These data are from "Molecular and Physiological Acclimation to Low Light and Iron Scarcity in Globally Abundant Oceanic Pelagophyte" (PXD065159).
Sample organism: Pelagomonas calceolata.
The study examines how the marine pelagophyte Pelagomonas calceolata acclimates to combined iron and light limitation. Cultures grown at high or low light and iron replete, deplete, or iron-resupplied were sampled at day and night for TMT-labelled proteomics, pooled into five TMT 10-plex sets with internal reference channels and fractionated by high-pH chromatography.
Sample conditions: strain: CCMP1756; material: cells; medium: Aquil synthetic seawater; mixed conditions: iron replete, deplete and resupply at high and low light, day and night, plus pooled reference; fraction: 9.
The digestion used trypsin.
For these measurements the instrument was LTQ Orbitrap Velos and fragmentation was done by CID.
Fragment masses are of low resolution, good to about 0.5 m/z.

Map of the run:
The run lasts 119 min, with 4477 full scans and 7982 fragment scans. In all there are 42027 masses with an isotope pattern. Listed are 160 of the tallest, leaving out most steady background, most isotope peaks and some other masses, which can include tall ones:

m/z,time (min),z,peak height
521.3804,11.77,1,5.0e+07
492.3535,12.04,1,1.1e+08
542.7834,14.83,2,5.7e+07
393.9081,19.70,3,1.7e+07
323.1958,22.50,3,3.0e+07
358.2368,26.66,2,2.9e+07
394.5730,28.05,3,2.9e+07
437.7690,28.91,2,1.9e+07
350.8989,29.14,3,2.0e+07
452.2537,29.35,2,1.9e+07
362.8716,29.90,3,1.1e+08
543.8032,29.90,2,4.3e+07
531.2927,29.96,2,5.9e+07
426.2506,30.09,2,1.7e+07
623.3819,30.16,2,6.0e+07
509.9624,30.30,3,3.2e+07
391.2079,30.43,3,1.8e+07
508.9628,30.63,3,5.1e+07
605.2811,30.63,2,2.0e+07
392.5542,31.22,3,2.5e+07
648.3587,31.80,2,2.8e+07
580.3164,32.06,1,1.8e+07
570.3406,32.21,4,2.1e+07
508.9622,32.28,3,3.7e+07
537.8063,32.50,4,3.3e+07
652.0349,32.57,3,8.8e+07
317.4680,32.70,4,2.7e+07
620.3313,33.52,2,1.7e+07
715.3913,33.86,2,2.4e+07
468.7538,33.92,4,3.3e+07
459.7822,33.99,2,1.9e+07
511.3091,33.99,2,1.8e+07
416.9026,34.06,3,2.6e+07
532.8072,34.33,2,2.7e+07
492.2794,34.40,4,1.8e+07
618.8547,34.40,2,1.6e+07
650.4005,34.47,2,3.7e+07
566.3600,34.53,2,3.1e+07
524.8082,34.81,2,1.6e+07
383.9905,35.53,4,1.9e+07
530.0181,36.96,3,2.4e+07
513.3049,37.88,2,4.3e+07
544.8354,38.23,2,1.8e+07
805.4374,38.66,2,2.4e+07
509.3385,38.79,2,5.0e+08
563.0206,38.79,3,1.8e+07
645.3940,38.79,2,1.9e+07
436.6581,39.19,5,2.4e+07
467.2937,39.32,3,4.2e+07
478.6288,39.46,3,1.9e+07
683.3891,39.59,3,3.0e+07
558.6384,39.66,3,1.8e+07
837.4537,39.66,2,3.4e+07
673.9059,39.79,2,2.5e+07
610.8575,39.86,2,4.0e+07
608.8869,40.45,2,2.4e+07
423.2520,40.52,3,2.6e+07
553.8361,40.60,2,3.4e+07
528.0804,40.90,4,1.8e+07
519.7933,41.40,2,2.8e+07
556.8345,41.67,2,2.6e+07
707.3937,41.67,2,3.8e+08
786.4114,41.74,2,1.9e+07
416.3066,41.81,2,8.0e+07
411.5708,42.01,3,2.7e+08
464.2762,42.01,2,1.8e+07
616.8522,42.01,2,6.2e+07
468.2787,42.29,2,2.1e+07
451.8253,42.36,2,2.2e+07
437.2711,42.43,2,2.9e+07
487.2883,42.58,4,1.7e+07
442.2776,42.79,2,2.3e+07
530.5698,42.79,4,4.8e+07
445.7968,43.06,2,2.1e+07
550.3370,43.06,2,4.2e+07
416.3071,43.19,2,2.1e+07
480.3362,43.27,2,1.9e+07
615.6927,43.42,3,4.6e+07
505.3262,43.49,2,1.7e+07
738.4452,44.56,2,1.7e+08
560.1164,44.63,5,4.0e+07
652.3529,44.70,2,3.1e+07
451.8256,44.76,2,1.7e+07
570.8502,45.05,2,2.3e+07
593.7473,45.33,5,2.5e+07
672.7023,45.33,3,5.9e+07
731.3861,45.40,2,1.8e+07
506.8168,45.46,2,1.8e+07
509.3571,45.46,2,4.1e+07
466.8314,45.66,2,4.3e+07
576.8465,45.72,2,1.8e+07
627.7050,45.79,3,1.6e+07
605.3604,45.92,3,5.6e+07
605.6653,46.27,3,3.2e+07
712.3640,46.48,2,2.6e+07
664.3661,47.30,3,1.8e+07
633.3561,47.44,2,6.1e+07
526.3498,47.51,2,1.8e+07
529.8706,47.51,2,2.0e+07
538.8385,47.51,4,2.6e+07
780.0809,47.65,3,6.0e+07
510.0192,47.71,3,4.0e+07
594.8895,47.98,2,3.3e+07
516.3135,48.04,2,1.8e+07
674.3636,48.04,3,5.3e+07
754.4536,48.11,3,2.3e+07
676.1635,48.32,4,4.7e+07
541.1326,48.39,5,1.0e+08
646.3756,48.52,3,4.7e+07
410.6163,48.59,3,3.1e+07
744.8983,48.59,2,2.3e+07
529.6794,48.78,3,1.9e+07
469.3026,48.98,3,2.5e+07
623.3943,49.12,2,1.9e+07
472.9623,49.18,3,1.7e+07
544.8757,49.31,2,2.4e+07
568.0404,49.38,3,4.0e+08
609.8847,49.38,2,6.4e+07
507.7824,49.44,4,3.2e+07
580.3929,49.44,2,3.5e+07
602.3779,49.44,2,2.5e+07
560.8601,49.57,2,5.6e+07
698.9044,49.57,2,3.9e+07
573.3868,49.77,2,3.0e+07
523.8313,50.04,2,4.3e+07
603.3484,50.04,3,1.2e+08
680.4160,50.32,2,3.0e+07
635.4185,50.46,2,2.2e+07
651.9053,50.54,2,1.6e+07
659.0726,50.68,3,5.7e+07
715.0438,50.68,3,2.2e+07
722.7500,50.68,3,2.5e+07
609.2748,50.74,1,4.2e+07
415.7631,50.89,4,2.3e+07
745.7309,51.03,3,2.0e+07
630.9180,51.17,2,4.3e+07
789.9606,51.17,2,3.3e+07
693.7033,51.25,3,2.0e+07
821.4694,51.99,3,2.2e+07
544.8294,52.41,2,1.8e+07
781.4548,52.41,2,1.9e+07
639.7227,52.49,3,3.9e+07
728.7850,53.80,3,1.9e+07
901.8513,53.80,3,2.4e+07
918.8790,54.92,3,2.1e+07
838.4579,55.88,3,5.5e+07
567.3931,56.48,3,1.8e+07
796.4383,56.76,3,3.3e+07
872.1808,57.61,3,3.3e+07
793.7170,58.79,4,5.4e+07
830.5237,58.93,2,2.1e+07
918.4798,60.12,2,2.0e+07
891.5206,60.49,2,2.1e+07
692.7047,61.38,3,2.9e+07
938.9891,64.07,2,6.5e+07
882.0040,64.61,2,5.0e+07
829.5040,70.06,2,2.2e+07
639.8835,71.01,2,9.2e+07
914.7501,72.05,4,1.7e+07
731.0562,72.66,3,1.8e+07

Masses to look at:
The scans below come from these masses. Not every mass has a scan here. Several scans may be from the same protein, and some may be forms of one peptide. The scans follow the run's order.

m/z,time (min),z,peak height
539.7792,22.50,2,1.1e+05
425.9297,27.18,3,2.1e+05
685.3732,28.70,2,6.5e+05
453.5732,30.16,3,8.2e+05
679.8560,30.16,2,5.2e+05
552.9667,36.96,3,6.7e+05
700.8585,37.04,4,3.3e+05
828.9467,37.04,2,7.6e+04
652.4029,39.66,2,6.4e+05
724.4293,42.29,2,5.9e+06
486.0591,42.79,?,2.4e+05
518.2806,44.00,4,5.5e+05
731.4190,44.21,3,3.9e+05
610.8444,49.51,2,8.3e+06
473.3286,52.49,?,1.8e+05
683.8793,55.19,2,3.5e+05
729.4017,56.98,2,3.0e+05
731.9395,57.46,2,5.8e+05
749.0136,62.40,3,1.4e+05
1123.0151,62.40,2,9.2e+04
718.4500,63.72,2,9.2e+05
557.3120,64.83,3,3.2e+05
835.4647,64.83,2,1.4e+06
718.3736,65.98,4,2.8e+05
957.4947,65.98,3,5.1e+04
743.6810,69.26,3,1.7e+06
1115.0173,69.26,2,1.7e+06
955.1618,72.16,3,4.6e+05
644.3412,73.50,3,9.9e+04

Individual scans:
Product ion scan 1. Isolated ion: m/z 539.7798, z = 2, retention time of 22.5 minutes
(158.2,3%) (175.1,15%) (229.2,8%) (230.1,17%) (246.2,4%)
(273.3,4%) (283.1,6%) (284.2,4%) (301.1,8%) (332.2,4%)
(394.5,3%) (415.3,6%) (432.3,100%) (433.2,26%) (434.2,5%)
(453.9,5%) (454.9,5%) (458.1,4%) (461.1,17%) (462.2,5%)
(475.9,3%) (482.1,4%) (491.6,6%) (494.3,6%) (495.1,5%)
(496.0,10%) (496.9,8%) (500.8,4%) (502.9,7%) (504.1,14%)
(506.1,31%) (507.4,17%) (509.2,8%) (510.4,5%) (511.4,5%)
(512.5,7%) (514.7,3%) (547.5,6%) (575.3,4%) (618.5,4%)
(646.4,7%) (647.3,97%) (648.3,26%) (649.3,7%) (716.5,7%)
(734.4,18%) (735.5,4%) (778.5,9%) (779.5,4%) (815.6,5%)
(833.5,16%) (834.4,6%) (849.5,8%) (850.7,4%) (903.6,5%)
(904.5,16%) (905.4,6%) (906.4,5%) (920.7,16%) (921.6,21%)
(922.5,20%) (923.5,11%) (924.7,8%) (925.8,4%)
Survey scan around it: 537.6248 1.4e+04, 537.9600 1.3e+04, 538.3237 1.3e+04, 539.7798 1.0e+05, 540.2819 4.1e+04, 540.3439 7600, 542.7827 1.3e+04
Interpretation: [TMT6plex]-AC[Carbamidomethyl]ADSVAR
Reliability: confident, 99%
Peak labels:
- 158.2: y1-NH3
- 175.1: y1
- 229.2: y2-NH3
- 246.2: y2
- 301.1: b1
- 415.3: y4-NH3
- 432.3: y4
- 461.1: b2
- 462.2: b2 iso1
- 647.3: b4
- 648.3: b4 iso1
- 716.5: b5-H2O
- 734.4: b5
- 735.5: b5 iso1
- 778.5: y7
- 779.5: y7 iso1
- 833.5: b6
- 834.4: b6 iso1
- 904.5: b7
- 905.4: b7 iso1

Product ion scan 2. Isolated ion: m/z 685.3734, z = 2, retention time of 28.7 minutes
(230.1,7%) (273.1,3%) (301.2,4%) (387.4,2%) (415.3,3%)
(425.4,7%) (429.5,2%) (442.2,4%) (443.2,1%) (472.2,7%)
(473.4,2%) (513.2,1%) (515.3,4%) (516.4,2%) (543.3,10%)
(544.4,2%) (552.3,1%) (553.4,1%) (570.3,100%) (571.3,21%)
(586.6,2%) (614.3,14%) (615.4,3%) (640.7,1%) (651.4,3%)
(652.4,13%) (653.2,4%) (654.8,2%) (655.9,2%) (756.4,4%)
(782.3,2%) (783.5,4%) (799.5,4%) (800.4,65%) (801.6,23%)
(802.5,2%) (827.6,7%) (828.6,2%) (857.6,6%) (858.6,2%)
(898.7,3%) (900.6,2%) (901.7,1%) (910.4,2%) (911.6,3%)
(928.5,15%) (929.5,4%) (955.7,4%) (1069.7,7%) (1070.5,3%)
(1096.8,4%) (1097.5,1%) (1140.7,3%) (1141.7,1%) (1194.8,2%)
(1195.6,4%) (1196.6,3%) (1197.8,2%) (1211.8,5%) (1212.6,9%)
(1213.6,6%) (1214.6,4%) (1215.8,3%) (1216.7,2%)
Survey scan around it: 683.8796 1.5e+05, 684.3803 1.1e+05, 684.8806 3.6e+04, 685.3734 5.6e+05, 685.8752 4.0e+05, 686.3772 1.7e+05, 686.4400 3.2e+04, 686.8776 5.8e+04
Interpretation: [TMT6plex]-ANGAAADGAPAVR
Reliability: confident, 99%
Peak labels:
- 273.1: a1
- 301.2: b1
- 415.3: b2
- 442.2: y4
- 443.2: y4 iso1
- 472.2: b3
- 473.4: b3 iso1
- 515.3: a4
- 543.3: b4
- 544.4: b4 iso1
- 570.3: y6
- 571.3: y6 iso1
- 614.3: b5
- 615.4: b5 iso1
- 756.4: y8
- 782.3: b7-H2O
- 783.5: b7-NH3
- 800.4: b7
- 801.6: b7 iso1
- 827.6: y9
- 828.6: y9 iso1
- 857.6: b8
- 858.6: b8 iso1
- 910.4: b9-H2O
- 928.5: b9
- 929.5: b9 iso1
- 1069.7: y12
- 1070.5: y12 iso1
- 1195.6: b12
- 1196.6: b12 iso1

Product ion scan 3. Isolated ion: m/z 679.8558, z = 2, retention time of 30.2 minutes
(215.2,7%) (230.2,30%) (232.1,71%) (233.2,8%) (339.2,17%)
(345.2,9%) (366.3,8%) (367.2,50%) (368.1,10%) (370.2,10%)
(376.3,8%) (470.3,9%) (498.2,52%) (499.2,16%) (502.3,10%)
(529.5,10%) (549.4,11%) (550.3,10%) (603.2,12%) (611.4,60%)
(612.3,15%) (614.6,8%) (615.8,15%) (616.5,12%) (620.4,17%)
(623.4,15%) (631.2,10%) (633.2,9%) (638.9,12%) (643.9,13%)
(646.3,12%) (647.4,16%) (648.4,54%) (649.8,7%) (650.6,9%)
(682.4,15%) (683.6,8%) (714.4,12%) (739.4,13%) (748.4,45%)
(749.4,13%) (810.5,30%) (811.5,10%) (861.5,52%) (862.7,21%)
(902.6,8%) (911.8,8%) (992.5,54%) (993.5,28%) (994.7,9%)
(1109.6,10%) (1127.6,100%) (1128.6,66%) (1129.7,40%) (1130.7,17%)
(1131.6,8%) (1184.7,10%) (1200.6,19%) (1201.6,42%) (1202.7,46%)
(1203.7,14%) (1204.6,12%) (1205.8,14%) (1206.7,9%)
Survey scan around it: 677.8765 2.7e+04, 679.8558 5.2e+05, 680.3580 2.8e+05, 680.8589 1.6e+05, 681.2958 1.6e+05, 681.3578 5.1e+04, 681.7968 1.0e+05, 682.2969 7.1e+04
Interpretation: [TMT6plex]-HMLAGATTDGR
Reliability: confident, 99%
Peak labels:
- 215.2: y2-NH3
- 232.1: y2
- 339.2: a1 or y7++
- 367.2: b1
- 368.1: b1 iso1
- 370.2: b5++
- 470.3: a2
- 498.2: b2
- 499.2: b2 iso1
- 549.4: y5
- 611.4: b3
- 612.3: b3 iso1
- 620.4: y6
- 682.4: b4
- 683.6: b4 iso1
- 739.4: b5
- 748.4: y8
- 749.4: y8 iso1
- 810.5: b6
- 811.5: b6 iso1
- 861.5: y9
- 862.7: y9 iso1
- 992.5: y10
- 993.5: y10 iso1
- 1109.6: b9-H2O
- 1127.6: b9
- 1128.6: b9 iso1
- 1184.7: b10

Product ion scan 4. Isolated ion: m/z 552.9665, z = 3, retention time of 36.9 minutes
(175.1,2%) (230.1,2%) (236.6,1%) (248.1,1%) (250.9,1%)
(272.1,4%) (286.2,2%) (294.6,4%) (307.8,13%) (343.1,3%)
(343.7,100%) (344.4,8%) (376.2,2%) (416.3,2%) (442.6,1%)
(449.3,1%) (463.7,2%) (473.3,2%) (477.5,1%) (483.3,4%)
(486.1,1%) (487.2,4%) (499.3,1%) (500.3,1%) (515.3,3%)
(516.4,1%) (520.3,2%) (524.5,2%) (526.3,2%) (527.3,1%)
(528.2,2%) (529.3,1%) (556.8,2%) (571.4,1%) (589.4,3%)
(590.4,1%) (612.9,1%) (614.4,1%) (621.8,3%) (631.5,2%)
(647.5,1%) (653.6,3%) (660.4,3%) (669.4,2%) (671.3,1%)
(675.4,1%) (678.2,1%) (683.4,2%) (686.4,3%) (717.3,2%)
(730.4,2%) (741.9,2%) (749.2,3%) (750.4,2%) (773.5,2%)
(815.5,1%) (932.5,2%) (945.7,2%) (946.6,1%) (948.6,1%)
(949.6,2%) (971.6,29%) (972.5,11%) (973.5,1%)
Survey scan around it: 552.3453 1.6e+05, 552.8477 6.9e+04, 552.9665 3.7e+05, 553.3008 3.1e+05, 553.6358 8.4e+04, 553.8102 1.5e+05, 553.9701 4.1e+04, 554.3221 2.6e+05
Interpretation: [TMT6plex]-RGGADPTLDELQR
Reliability: confident, 99%
Peak labels:
- 343.7: b5++
- 416.3: y3
- 483.3: b3-NH3
- 660.4: y5
- 686.4: b5
- 971.6: y8
- 972.5: y8 iso1

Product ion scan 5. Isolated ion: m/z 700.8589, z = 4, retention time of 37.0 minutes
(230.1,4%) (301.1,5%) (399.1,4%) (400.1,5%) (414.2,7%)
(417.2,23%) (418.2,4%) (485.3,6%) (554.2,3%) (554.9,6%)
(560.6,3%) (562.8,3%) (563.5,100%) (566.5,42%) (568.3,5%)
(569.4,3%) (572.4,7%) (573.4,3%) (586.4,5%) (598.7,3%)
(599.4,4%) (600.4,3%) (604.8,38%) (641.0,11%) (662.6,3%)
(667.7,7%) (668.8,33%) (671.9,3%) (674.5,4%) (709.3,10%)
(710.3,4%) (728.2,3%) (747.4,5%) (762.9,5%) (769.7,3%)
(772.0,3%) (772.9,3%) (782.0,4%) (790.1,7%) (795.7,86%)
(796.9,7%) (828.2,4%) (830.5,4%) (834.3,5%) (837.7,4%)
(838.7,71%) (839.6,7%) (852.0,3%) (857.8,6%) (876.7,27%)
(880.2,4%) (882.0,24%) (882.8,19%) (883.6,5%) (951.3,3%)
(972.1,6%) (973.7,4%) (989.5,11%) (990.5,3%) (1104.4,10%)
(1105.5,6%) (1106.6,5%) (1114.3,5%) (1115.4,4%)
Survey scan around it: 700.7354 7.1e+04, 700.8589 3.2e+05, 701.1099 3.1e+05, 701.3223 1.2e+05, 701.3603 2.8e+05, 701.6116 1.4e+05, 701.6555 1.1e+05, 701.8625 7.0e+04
Interpretation: unknown

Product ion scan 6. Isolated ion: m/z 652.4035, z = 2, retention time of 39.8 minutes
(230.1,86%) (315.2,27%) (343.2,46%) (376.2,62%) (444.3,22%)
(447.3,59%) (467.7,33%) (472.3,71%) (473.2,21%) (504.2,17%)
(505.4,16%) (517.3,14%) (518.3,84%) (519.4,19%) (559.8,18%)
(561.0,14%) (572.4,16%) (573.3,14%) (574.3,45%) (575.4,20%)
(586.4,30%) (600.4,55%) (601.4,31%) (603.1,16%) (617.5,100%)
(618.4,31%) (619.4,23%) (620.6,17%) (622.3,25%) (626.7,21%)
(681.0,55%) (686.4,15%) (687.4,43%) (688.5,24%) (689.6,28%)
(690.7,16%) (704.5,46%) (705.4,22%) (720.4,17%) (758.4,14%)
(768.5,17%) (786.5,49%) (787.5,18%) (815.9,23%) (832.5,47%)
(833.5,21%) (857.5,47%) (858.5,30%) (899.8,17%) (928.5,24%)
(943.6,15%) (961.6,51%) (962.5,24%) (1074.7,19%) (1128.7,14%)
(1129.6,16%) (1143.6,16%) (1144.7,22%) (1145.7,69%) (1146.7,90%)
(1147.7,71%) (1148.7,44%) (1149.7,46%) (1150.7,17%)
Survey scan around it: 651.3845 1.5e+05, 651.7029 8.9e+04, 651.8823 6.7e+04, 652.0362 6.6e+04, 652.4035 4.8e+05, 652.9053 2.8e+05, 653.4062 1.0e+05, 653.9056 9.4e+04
Interpretation: [TMT6plex]-LEQSVAAK[TMT6plex]
Reliability: confident, 99%
Peak labels:
- 315.2: a1
- 343.2: b1
- 376.2: y1
- 444.3: a2
- 447.3: y2
- 472.3: b2
- 473.2: b2 iso1
- 518.3: y3
- 519.4: y3 iso1
- 572.4: a3
- 600.4: b3
- 617.5: y4
- 618.4: y4 iso1
- 686.4: y5-H2O
- 687.4: b4
- 688.5: b4 iso1
- 704.5: y5
- 705.4: y5 iso1
- 768.5: b5-H2O
- 786.5: b5
- 787.5: b5 iso1
- 832.5: y6
- 833.5: y6 iso1
- 857.5: b6
- 858.5: b6 iso1
- 928.5: b7
- 943.6: y7-H2O
- 961.6: y7
- 962.5: y7 iso1

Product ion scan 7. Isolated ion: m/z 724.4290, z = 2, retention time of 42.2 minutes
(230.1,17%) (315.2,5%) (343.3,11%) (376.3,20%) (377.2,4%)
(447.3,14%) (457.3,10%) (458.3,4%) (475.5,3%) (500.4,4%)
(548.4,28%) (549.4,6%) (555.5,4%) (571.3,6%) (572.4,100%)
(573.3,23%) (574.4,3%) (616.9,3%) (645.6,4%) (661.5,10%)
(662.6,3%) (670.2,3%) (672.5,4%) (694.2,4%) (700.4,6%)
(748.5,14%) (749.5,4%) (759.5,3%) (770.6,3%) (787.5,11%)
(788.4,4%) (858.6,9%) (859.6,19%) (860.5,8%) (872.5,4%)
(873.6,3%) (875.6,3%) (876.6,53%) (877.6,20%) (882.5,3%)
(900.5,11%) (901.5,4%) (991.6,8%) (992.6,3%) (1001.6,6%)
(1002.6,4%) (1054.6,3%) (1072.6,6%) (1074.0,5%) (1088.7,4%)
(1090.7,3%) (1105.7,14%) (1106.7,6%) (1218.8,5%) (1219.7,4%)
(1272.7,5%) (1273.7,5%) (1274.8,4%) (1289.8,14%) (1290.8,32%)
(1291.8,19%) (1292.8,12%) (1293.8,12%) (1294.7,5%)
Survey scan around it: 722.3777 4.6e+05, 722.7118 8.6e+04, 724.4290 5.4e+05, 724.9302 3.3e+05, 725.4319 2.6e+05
Interpretation: [TMT6plex]-LNDQSITAK[TMT6plex]
Reliability: confident, 99%
Peak labels:
- 315.2: a1
- 343.3: b1
- 376.3: y1
- 377.2: y1 iso1
- 447.3: y2
- 457.3: b2
- 458.3: b2 iso1
- 548.4: y3
- 549.4: y3 iso1
- 555.5: b3-NH3
- 572.4: b3
- 573.3: b3 iso1
- 661.5: y4
- 662.6: y4 iso1
- 672.5: a4
- 700.4: b4
- 748.5: y5
- 749.5: y5 iso1
- 759.5: a5
- 787.5: b5
- 788.4: b5 iso1
- 858.6: y6-H2O
- 859.6: y6-NH3
- 860.5: y6-NH3 iso1
- 872.5: a6
- 876.6: y6
- 877.6: y6 iso1
- 882.5: b6-H2O
- 900.5: b6
- 901.5: b6 iso1
- 991.6: y7
- 992.6: y7 iso1
- 1001.6: b7
- 1002.6: b7 iso1
- 1054.6: b8-H2O
- 1072.6: b8
- 1088.7: y8-NH3
- 1105.7: y8
- 1106.7: y8 iso1

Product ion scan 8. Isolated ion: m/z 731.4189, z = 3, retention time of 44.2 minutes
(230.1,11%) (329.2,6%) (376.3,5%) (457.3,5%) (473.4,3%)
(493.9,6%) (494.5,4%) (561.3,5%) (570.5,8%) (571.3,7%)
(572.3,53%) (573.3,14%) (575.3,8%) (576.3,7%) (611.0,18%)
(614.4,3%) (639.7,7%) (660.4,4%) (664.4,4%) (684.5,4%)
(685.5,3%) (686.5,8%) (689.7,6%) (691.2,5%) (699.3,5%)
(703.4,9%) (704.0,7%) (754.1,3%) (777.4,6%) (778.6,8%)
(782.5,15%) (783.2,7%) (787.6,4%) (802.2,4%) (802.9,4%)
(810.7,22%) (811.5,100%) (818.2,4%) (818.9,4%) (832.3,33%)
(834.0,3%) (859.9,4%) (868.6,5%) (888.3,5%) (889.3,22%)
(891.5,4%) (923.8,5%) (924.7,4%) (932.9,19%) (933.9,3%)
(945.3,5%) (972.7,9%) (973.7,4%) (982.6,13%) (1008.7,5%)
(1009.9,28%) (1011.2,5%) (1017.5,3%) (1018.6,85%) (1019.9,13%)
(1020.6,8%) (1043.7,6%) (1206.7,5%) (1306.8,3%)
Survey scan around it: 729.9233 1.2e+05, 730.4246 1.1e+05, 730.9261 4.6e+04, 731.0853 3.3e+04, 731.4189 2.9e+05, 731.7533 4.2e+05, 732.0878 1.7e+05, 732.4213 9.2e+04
Interpretation: [TMT6plex]-VQDGK[TMT6plex]YAGQTGVILER
Reliability: confident, 99%
Peak labels:
- 329.2: b1
- 457.3: b2
- 493.9: b5++
- 572.3: b3
- 573.3: b3 iso1
- 575.3: b6++
- 611.0: b7++
- 639.7: b8++
- 686.5: y6
- 703.4: b9++
- 754.1: b10++
- 782.5: b11++ or y12++
- 787.6: y7
- 810.7: y13++
- 832.3: b12++
- 868.6: y14++
- 932.9: y15++
- 945.3: b14++
- 972.7: y9
- 973.7: y9 iso1
- 1009.9: b15++
- 1043.7: y10
- 1206.7: y11

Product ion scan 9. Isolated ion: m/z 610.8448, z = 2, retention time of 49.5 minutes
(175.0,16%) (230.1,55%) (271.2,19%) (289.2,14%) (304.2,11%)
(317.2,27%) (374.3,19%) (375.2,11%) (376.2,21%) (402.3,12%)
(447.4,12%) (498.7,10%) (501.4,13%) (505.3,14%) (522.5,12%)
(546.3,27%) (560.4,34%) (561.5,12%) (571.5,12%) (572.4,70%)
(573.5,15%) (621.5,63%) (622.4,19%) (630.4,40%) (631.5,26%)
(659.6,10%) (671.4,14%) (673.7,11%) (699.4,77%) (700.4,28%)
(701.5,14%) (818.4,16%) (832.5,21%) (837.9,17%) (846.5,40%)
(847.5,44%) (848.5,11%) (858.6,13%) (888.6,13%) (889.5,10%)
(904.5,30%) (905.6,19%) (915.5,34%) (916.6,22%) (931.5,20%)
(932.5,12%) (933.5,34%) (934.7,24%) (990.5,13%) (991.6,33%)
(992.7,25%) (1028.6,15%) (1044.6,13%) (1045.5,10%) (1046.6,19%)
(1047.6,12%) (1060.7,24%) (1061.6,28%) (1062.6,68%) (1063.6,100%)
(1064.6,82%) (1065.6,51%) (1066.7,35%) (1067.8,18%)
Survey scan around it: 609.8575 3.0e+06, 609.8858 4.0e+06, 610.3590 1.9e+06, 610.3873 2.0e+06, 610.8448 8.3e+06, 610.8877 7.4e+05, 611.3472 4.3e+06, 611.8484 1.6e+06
Interpretation: [TMT6plex]-SGPEVFSLR
Reliability: confident, 99%
Peak labels:
- 175.0: y1
- 289.2: a1
- 317.2: b1
- 374.3: b2
- 505.3: y4-NH3
- 522.5: y4
- 621.5: y5
- 622.4: y5 iso1
- 671.4: a5
- 699.4: b5
- 700.4: b5 iso1
- 846.5: b6
- 847.5: y7
- 848.5: y7 iso1
- 904.5: y8
- 905.6: y8 iso1
- 915.5: b7-H2O
- 916.6: b7-H2O iso1
- 933.5: b7
- 934.7: b7 iso1
- 1028.6: b8-H2O
- 1046.6: b8
- 1047.6: b8 iso1

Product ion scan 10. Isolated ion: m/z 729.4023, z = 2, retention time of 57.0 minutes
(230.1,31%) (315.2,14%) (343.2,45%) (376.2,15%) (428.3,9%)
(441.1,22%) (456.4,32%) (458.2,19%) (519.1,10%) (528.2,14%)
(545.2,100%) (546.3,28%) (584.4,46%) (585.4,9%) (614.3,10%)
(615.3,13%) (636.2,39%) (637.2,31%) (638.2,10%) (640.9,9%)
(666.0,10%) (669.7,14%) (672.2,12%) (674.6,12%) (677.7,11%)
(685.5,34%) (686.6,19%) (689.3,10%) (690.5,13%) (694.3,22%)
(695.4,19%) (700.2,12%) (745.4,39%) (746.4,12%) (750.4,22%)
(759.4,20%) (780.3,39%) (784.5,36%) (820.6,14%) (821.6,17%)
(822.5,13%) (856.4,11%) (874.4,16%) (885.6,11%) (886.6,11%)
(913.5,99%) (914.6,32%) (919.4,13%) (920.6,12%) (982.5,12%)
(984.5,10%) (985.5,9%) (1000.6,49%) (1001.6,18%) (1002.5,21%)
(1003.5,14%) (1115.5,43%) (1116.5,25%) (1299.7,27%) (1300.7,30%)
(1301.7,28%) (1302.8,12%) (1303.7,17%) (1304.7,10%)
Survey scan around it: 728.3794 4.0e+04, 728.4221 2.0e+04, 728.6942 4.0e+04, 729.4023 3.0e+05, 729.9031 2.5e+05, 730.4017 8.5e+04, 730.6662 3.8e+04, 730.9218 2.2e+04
Interpretation: [TMT6plex]-LLQEAESPWR
Reliability: confident, 99%
Peak labels:
- 315.2: a1
- 343.2: b1 or y2-H2O
- 428.3: a2
- 456.4: b2
- 458.2: y3
- 528.2: y4-NH3
- 545.2: y4
- 546.3: y4 iso1
- 584.4: b3
- 585.4: b3 iso1
- 685.5: a4
- 745.4: y6
- 746.4: y6 iso1
- 784.5: b5
- 874.4: y7
- 913.5: b6
- 914.6: b6 iso1
- 982.5: b7-H2O
- 984.5: y8-H2O
- 1000.6: b7
- 1001.6: b7 iso1
- 1002.5: y8
- 1003.5: y8 iso1
- 1115.5: y9
- 1116.5: y9 iso1

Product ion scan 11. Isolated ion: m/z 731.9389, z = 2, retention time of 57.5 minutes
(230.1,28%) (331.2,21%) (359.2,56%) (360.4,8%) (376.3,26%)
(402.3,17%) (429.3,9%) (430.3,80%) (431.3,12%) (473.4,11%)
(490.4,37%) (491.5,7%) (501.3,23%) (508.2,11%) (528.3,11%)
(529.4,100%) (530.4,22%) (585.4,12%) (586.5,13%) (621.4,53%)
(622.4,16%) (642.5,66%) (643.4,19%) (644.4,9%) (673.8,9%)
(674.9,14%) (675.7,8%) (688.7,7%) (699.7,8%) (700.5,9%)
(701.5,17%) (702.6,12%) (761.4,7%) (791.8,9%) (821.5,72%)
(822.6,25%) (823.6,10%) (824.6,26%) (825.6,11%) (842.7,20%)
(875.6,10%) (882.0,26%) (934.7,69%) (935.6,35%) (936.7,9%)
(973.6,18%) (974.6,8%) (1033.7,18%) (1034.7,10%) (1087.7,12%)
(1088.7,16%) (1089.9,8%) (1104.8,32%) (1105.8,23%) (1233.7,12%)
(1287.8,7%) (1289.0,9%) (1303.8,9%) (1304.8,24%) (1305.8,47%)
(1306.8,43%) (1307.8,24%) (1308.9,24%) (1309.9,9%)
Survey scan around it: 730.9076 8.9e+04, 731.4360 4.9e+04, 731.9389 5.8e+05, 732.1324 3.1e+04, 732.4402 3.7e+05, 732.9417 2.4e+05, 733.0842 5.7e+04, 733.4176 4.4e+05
Interpretation: [TMT6plex]-EAVLSLMNK[TMT6plex]
Reliability: confident, 99%
Peak labels:
- 331.2: a1
- 359.2: b1
- 360.4: b1 iso1
- 376.3: y1
- 402.3: a2 or y5-H2O++
- 430.3: b2
- 431.3: b2 iso1
- 473.4: y2-NH3
- 490.4: y2
- 491.5: y2 iso1
- 501.3: a3
- 529.4: b3
- 530.4: b3 iso1
- 621.4: y3
- 622.4: y3 iso1
- 642.5: b4
- 643.4: b4 iso1
- 701.5: a5
- 821.5: y5
- 822.6: y5 iso1
- 824.6: b6-H2O
- 825.6: b6-H2O iso1
- 842.7: b6
- 934.7: y6
- 935.6: y6 iso1
- 973.6: b7
- 974.6: b7 iso1
- 1033.7: y7
- 1034.7: y7 iso1
- 1087.7: b8
- 1104.8: y8
- 1105.8: y8 iso1

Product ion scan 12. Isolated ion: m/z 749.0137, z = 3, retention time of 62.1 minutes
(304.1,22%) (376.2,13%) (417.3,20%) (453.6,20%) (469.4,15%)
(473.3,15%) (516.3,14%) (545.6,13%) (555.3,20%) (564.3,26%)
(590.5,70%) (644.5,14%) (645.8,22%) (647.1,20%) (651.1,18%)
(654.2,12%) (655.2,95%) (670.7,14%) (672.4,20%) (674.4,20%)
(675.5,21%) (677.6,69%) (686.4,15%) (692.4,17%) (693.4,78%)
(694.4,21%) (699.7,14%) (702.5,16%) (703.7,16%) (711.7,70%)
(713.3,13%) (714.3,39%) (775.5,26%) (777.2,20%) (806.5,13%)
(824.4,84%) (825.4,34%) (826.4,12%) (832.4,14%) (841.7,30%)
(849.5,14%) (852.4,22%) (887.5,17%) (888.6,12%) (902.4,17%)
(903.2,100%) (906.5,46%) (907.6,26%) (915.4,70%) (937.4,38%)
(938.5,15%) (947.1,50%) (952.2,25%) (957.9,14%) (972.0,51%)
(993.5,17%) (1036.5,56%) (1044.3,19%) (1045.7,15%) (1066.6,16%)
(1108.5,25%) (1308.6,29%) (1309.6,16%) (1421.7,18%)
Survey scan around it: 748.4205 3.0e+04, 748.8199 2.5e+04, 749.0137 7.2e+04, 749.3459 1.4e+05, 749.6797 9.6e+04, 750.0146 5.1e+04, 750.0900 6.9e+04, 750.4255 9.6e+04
Interpretation: [TMT6plex]-ELGETM[Oxidation]SDAELMEM[Oxidation]IER
Reliability: probable, 95%
Close rivals: [TMT6plex]-ELGETM[Oxidation]SDAELM[Oxidation]EMIER (unlikely, 5%)
Peak labels under the best match:
- 304.1: y2
- 417.3: y3
- 469.4: y7++
- 564.3: y4
- 590.5: b9++
- 645.8: b10-H2O++
- 655.2: b10++
- 670.7: y11++
- 693.4: y5
- 694.4: y5 iso1
- 702.5: b11-H2O++
- 711.7: b11++
- 777.2: b12++
- 824.4: y6
- 825.4: y6 iso1
- 832.4: b13-H2O++
- 841.7: b13++
- 887.5: y15++
- 906.5: b6
- 907.6: b6 iso1
- 915.4: b14++
- 937.4: y7
- 938.5: y7 iso1
- 993.5: b7
- 1066.6: y8
- 1108.5: b8
- 1308.6: b10
- 1309.6: b10 iso1
- 1421.7: b11

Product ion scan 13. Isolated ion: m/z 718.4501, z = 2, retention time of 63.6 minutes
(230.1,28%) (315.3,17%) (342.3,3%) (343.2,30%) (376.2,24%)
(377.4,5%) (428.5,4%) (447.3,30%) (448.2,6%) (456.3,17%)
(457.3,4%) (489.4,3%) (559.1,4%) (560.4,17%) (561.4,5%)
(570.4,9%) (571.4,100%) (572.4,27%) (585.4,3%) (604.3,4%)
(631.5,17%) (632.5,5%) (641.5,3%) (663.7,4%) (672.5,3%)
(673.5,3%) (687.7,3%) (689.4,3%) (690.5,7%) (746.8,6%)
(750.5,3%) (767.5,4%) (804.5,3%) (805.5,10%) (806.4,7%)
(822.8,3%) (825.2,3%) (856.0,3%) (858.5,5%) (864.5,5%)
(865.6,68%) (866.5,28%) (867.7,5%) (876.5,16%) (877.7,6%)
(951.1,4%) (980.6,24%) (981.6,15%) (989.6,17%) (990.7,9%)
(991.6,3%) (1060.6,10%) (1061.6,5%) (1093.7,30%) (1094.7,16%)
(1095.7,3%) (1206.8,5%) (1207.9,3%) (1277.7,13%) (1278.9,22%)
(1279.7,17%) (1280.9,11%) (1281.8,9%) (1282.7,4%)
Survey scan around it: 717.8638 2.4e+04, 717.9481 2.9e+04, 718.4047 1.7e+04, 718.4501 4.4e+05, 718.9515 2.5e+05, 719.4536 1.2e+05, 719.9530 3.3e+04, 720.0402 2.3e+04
Interpretation: [TMT6plex]-IIDFSAIAK[TMT6plex]
Reliability: confident, 99%
Peak labels:
- 315.3: a1
- 343.2: b1
- 376.2: y1
- 377.4: y1 iso1
- 428.5: a2
- 447.3: y2
- 448.2: y2 iso1
- 456.3: b2
- 457.3: b2 iso1
- 560.4: y3
- 561.4: y3 iso1
- 571.4: b3
- 572.4: b3 iso1
- 631.5: y4
- 632.5: y4 iso1
- 690.5: a4
- 805.5: b5
- 806.4: b5 iso1
- 858.5: b6-H2O
- 865.6: y6
- 866.5: y6 iso1
- 876.5: b6
- 877.7: b6 iso1
- 980.6: y7
- 981.6: y7 iso1
- 989.6: b7
- 990.7: b7 iso1
- 1060.6: b8
- 1061.6: b8 iso1
- 1093.7: y8
- 1094.7: y8 iso1

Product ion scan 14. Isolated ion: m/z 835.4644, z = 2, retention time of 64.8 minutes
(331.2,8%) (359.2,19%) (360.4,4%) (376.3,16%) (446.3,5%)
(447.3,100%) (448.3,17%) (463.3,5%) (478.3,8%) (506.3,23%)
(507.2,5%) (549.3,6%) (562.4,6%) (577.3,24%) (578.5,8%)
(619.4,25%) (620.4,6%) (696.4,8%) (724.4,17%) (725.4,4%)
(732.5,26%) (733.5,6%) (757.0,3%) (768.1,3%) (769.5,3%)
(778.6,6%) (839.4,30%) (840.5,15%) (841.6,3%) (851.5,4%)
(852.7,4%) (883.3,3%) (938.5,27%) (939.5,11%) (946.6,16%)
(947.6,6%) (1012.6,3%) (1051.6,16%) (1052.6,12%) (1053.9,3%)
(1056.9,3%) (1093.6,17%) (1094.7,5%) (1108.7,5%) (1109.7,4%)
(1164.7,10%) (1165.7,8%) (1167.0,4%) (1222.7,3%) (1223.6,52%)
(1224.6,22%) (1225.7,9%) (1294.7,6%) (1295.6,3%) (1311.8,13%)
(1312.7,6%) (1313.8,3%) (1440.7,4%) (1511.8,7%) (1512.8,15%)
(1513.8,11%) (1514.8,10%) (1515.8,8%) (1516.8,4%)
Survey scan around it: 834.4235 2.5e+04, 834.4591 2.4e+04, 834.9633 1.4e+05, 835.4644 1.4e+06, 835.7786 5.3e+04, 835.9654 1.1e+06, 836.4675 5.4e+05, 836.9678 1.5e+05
Interpretation: [TMT6plex]-EFAFDVLGDAK[TMT6plex]
Reliability: confident, 99%
Peak labels:
- 331.2: a1
- 359.2: b1
- 360.4: b1 iso1
- 376.3: y1
- 447.3: y2
- 448.3: y2 iso1
- 478.3: a2
- 506.3: b2
- 507.2: b2 iso1
- 549.3: a3
- 562.4: y3
- 577.3: b3
- 578.5: b3 iso1
- 619.4: y4
- 620.4: y4 iso1
- 696.4: a4
- 724.4: b4
- 725.4: b4 iso1
- 732.5: y5
- 733.5: y5 iso1
- 839.4: b5
- 840.5: b5 iso1
- 938.5: b6
- 939.5: b6 iso1
- 946.6: y7
- 947.6: y7 iso1
- 1051.6: b7
- 1052.6: b7 iso1
- 1093.6: y8
- 1094.7: y8 iso1
- 1108.7: b8
- 1164.7: y9
- 1165.7: y9 iso1
- 1223.6: b9
- 1224.6: b9 iso1
- 1311.8: y10
- 1312.7: y10 iso1

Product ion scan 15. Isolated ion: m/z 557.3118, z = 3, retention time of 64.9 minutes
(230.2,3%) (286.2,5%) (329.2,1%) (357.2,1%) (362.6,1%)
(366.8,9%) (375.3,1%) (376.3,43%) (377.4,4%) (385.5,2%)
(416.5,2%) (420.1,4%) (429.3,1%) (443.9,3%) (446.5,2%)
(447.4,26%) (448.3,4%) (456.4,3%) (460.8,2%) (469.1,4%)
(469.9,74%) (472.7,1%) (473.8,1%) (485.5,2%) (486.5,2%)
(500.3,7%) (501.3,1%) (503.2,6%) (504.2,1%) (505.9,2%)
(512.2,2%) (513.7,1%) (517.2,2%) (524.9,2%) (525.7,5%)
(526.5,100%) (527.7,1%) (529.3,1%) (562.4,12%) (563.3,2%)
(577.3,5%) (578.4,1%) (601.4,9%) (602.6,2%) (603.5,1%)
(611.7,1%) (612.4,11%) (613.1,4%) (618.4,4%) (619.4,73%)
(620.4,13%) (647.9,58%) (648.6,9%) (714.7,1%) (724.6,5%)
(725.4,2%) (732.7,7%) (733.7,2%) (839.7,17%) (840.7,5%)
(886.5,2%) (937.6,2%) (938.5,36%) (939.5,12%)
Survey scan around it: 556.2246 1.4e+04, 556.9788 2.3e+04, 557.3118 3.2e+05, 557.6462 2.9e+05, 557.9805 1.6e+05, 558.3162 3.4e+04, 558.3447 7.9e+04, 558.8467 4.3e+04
Same neutral mass as scan 14, at another charge and at about the same time. Recurring here: that scan's b3, b4, b6, y1, y2, y3 and y4.
Interpretation: [TMT6plex]-EFAFDVLGDAK[TMT6plex]
Reliability: confident, 99%
Peak labels:
- 366.8: y5++
- 376.3: y1
- 377.4: y1 iso1
- 447.4: y2
- 448.3: y2 iso1
- 469.9: b6++
- 526.5: b7++
- 562.4: y3
- 563.3: y3 iso1
- 577.3: b3
- 578.4: b3 iso1
- 601.4: y4-H2O
- 602.6: y4-H2O iso1
- 612.4: b9++
- 619.4: y4
- 620.4: y4 iso1
- 647.9: b10++
- 724.6: b4
- 725.4: b4 iso1
- 938.5: b6
- 939.5: b6 iso1

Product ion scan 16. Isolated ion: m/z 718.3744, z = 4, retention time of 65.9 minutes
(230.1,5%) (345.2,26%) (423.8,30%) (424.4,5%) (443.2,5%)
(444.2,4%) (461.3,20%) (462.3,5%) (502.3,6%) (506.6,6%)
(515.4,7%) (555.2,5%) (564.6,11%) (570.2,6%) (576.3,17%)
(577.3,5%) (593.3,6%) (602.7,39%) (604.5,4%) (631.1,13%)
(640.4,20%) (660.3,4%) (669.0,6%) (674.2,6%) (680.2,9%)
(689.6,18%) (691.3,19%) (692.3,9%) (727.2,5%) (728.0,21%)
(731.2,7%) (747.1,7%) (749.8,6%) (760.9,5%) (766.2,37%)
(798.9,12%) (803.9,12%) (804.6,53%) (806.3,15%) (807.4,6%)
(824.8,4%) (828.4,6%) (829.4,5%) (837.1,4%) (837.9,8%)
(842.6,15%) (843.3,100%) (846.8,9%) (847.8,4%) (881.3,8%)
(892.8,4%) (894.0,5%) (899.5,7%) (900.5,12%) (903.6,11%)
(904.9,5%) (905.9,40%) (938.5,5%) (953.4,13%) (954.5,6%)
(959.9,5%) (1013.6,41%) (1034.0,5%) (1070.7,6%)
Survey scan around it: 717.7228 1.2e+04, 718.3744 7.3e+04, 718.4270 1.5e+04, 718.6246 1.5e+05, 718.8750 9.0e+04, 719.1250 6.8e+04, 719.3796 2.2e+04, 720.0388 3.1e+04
Interpretation: [TMT6plex]-DTREDIQK[TMT6plex]VFNLFDDDQTGR
Reliability: confident, 99%
Peak labels:
- 345.2: b1
- 423.8: b5++
- 443.2: y4-H2O
- 461.3: y4
- 462.3: y4 iso1
- 564.6: b10+++
- 576.3: y5
- 577.3: y5 iso1
- 602.7: b11+++
- 640.4: b12+++
- 674.2: y6-NH3
- 691.3: y6
- 692.3: y6 iso1
- 766.2: b15+++
- 804.6: b16+++
- 806.3: y7
- 807.4: y7 iso1
- 828.4: b5-H2O
- 846.8: b17+++
- 953.4: y8
- 954.5: y8 iso1

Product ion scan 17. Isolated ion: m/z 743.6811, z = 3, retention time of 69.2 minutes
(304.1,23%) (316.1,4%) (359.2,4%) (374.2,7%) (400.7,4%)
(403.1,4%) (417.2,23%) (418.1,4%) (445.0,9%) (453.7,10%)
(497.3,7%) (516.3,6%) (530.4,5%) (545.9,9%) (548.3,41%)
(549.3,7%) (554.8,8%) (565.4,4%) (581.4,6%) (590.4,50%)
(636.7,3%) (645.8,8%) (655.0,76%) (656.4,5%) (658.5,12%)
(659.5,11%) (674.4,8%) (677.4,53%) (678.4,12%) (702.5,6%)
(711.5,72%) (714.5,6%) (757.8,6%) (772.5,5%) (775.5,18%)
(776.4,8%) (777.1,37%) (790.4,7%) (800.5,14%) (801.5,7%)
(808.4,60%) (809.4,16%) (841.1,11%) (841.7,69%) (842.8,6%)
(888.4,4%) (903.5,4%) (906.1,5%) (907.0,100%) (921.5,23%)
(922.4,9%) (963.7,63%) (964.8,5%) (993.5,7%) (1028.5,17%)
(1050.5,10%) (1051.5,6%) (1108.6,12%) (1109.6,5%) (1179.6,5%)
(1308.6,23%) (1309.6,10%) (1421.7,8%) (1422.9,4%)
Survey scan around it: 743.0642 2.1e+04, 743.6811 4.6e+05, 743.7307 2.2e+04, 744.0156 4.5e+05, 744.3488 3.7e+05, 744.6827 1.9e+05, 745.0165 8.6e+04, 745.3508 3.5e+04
Against scan 12, this peptide measures about 16.00 Da lighter. Shared peaks include that scan's b10, b10++, b11, b11++, b12++, b13++, y2 and y3. Shifted by that mass, divided by the ion's charge: scan 12's b14++ to 907.0, y4 to 548.3, y5 to 677.4, y6 to 808.4, y7 to 921.5.
Interpretation: [TMT6plex]-ELGETM[Oxidation]SDAELMEMIER
Reliability: confident, 99%
Peak labels:
- 304.1: y2
- 359.2: b1
- 417.2: y3
- 418.1: y3 iso1
- 453.7: b6++
- 530.4: y4-H2O
- 545.9: b8-H2O++
- 548.3: y4
- 549.3: y4 iso1
- 554.8: b8++
- 581.4: b9-H2O++
- 590.4: b9++
- 655.0: b10++
- 658.5: b4
- 677.4: y5
- 678.4: y5 iso1
- 702.5: b11-H2O++
- 711.5: b11++
- 777.1: b12++
- 790.4: y6-H2O
- 808.4: y6
- 809.4: y6 iso1
- 841.7: b13++
- 888.4: b6-H2O
- 903.5: y7-H2O
- 907.0: b14++
- 921.5: y7
- 922.4: y7 iso1
- 963.7: b15++
- 993.5: b7
- 1050.5: y8
- 1051.5: y8 iso1
- 1108.6: b8
- 1109.6: b8 iso1
- 1179.6: b9
- 1308.6: b10
- 1309.6: b10 iso1
- 1421.7: b11
- 1422.9: b11 iso1

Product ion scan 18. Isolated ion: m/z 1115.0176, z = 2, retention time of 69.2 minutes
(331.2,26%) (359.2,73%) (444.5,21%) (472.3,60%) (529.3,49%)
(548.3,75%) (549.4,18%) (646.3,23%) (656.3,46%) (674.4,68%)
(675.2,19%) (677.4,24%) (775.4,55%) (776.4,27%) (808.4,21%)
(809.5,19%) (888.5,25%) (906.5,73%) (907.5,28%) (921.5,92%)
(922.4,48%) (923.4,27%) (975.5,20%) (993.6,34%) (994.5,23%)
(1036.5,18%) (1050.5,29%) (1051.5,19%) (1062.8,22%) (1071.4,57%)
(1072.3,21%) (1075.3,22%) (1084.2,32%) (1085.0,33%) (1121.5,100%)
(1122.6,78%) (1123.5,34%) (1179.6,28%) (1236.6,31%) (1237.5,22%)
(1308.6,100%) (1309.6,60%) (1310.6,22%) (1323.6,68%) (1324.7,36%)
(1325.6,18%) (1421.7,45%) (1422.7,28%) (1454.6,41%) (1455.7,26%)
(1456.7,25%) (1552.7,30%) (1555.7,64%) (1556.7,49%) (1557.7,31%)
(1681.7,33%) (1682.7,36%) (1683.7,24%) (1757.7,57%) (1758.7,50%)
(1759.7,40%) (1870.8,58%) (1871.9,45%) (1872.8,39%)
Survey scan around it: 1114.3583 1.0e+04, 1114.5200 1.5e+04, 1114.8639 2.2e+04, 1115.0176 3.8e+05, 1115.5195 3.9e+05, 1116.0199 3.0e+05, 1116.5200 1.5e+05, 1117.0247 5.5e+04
The same neutral mass as scan 17, at another charge and at about the same time. Recurring here: scan 17's b9, b10, b11, y4, y5, y6, y7 and y8.
Interpretation: [TMT6plex]-ELGETM[Oxidation]SDAELMEMIER
Reliability: confident, 99%
Peak labels:
- 331.2: a1
- 359.2: b1
- 472.3: b2
- 529.3: b3
- 548.3: y4
- 549.4: y4 iso1
- 677.4: y5
- 808.4: y6
- 888.5: b6-H2O
- 906.5: b6
- 907.5: b6 iso1
- 921.5: y7
- 922.4: y7 iso1
- 975.5: b7-H2O
- 993.6: b7
- 994.5: b7 iso1
- 1050.5: y8
- 1051.5: y8 iso1
- 1121.5: y9
- 1122.6: y9 iso1
- 1179.6: b9
- 1236.6: y10
- 1237.5: y10 iso1
- 1308.6: b10
- 1309.6: b10 iso1
- 1323.6: y11
- 1324.7: y11 iso1
- 1421.7: b11
- 1422.7: b11 iso1
- 1552.7: b12
- 1681.7: b13
- 1682.7: b13 iso1
- 1757.7: y15
- 1758.7: y15 iso1
- 1870.8: y16
- 1871.9: y16 iso1

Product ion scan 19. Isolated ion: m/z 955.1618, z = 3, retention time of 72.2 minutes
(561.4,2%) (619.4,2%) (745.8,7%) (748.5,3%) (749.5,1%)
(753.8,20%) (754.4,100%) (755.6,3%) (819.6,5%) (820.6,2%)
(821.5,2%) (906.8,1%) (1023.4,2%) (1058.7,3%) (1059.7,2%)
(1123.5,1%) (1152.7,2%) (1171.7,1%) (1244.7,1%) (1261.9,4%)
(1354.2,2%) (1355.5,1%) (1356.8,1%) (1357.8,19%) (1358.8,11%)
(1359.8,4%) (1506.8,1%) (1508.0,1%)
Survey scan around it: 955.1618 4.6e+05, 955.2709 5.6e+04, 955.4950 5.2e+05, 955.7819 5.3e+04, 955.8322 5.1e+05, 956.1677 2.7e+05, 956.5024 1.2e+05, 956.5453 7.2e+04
Interpretation: [TMT6plex]-IFEEAPAAIADPGVFREMELAAMR
Reliability: probable, 90%
Peak labels:
- 561.4: y5
- 619.4: b3
- 748.5: b4
- 749.5: b4 iso1
- 753.8: y13++
- 819.6: b5
- 820.6: b5 iso1
- 1023.4: y19++
- 1357.8: b11
- 1358.8: b11 iso1
- 1506.8: y13
- 1508.0: y13 iso1

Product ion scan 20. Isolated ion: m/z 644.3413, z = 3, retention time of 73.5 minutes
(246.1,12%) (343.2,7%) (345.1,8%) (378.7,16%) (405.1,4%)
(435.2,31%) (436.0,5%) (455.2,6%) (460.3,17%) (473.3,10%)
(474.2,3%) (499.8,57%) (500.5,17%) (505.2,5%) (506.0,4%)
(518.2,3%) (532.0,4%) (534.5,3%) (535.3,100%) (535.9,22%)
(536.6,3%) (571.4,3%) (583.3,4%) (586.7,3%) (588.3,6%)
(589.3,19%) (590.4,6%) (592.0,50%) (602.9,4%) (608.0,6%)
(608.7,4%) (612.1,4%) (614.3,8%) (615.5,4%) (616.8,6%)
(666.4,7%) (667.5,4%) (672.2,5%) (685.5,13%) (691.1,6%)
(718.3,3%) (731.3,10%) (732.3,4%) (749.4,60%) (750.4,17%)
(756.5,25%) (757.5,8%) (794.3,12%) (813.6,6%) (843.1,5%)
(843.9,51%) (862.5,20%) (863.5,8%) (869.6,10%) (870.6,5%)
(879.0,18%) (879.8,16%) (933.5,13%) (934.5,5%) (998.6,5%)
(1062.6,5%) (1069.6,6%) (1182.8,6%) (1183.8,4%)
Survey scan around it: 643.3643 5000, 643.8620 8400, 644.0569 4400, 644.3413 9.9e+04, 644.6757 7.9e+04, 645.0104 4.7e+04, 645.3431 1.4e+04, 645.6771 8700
Interpretation: [TMT6plex]-EAALAALEALC[Carbamidomethyl]EDVAR
Reliability: confident, 99%
Peak labels:
- 246.1: y2
- 345.1: y3
- 378.7: b6++
- 435.2: b7++
- 460.3: y4
- 473.3: a3
- 499.8: b8++
- 532.0: y9++
- 535.3: b9++
- 571.4: y5-H2O
- 588.3: y10++
- 589.3: y5
- 590.4: y5 iso1
- 592.0: b10++
- 614.3: b4
- 615.5: b4 iso1
- 685.5: b5
- 731.3: y6-H2O
- 749.4: y6
- 750.4: y6 iso1
- 756.5: b6
- 757.5: b6 iso1
- 794.3: b13++
- 843.9: b14++
- 862.5: y7
- 863.5: y7 iso1
- 869.6: b7
- 870.6: b7 iso1
- 879.0: b15++
- 933.5: y8
- 934.5: y8 iso1
- 998.6: b8
- 1062.6: y9
- 1069.6: b9
- 1182.8: b10
- 1183.8: b10 iso1

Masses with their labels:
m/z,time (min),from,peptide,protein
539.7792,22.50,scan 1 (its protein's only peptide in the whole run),[TMT6plex]-AC[Carbamidomethyl]ADSVAR,Uncharacterized protein (A0A8J2T0F4) (rests on one peptide)
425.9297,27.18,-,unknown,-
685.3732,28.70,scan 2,[TMT6plex]-ANGAAADGAPAVR,DUF547 domain-containing protein (A0A8J2SQ87)
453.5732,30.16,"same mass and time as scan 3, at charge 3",[TMT6plex]-HMLAGATTDGR,Acetyl-CoA carboxylase (A0A7S4E955)
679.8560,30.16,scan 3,[TMT6plex]-HMLAGATTDGR,Acetyl-CoA carboxylase (A0A7S4E955)
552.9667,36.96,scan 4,[TMT6plex]-RGGADPTLDELQR,KOW domain-containing protein (A0A7S3ZN29)
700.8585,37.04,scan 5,unknown,-
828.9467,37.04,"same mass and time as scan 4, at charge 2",[TMT6plex]-RGGADPTLDELQR,KOW domain-containing protein (A0A7S3ZN29)
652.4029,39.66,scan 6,[TMT6plex]-LEQSVAAK[TMT6plex],DUF547 domain-containing protein (A0A8J2SQ87)
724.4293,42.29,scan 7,[TMT6plex]-LNDQSITAK[TMT6plex],Acetyl-CoA carboxylase (A0A7S4E955)
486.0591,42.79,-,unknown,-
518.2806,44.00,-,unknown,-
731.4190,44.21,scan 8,[TMT6plex]-VQDGK[TMT6plex]YAGQTGVILER,KOW domain-containing protein (A0A7S3ZN29)
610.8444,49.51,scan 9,[TMT6plex]-SGPEVFSLR,Acetyl-CoA carboxylase (A0A7S4E955)
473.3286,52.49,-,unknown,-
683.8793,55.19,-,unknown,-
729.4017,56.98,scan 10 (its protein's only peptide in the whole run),[TMT6plex]-LLQEAESPWR,Uncharacterized protein (A0A7S4A636) (rests on one peptide)
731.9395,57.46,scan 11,[TMT6plex]-EAVLSLMNK[TMT6plex],KOW domain-containing protein (A0A7S3ZN29)
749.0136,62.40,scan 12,[TMT6plex]-ELGETM[Oxidation]SDAELMEM[Oxidation]IER (site uncertain),EF-hand domain-containing protein (A0A6S8W940)
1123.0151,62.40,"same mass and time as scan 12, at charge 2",[TMT6plex]-ELGETM[Oxidation]SDAELMEM[Oxidation]IER (site uncertain),EF-hand domain-containing protein (A0A6S8W940)
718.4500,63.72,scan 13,[TMT6plex]-IIDFSAIAK[TMT6plex],KOW domain-containing protein (A0A7S3ZN29)
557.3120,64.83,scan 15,[TMT6plex]-EFAFDVLGDAK[TMT6plex],Acetyl-CoA carboxylase (A0A7S4E955)
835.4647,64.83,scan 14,[TMT6plex]-EFAFDVLGDAK[TMT6plex],Acetyl-CoA carboxylase (A0A7S4E955)
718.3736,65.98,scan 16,[TMT6plex]-DTREDIQK[TMT6plex]VFNLFDDDQTGR,EF-hand domain-containing protein (A0A6S8W940)
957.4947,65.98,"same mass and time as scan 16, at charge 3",[TMT6plex]-DTREDIQK[TMT6plex]VFNLFDDDQTGR,EF-hand domain-containing protein (A0A6S8W940)
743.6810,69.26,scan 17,[TMT6plex]-ELGETM[Oxidation]SDAELMEMIER,EF-hand domain-containing protein (A0A6S8W940)
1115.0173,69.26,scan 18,[TMT6plex]-ELGETM[Oxidation]SDAELMEMIER,EF-hand domain-containing protein (A0A6S8W940)
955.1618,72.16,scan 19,[TMT6plex]-IFEEAPAAIADPGVFREMELAAMR,Acetyl-CoA carboxylase (A0A7S4E955)
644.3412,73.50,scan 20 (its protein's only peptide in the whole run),[TMT6plex]-EAALAALEALC[Carbamidomethyl]EDVAR,Uncharacterized protein (A0A8J2T192) (rests on one peptide)

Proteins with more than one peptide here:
- Scans 2 and 6: 2 peptides of DUF547 domain-containing protein (PECAL_4P19870, A0A8J2SQ87). These scans cover residues 37-44 and 258-270 of its 281 residues.
- Scans 3, 7, 9, 14, 15 and 19: 5 peptides of Acetyl-CoA carboxylase (PCAL00307_LOCUS13123, A0A7S4E955). These scans cover residues 68-78, 313-336, 616-633 and 1439-1449 of its 1798 residues.
- Scans 4, 8, 11 and 13: 4 peptides of KOW domain-containing protein (PCAL00307_LOCUS3691, A0A7S3ZN29). These scans cover residues 190-198, 405-417, 534-549 and 1059-1067 of its 1071 residues.
- Scans 12, 16, 17 and 18: 2 peptides of EF-hand domain-containing protein (PCAL00307_LOCUS14961, A0A6S8W940). These scans cover residues 90-109 and 121-137 of its 161 residues.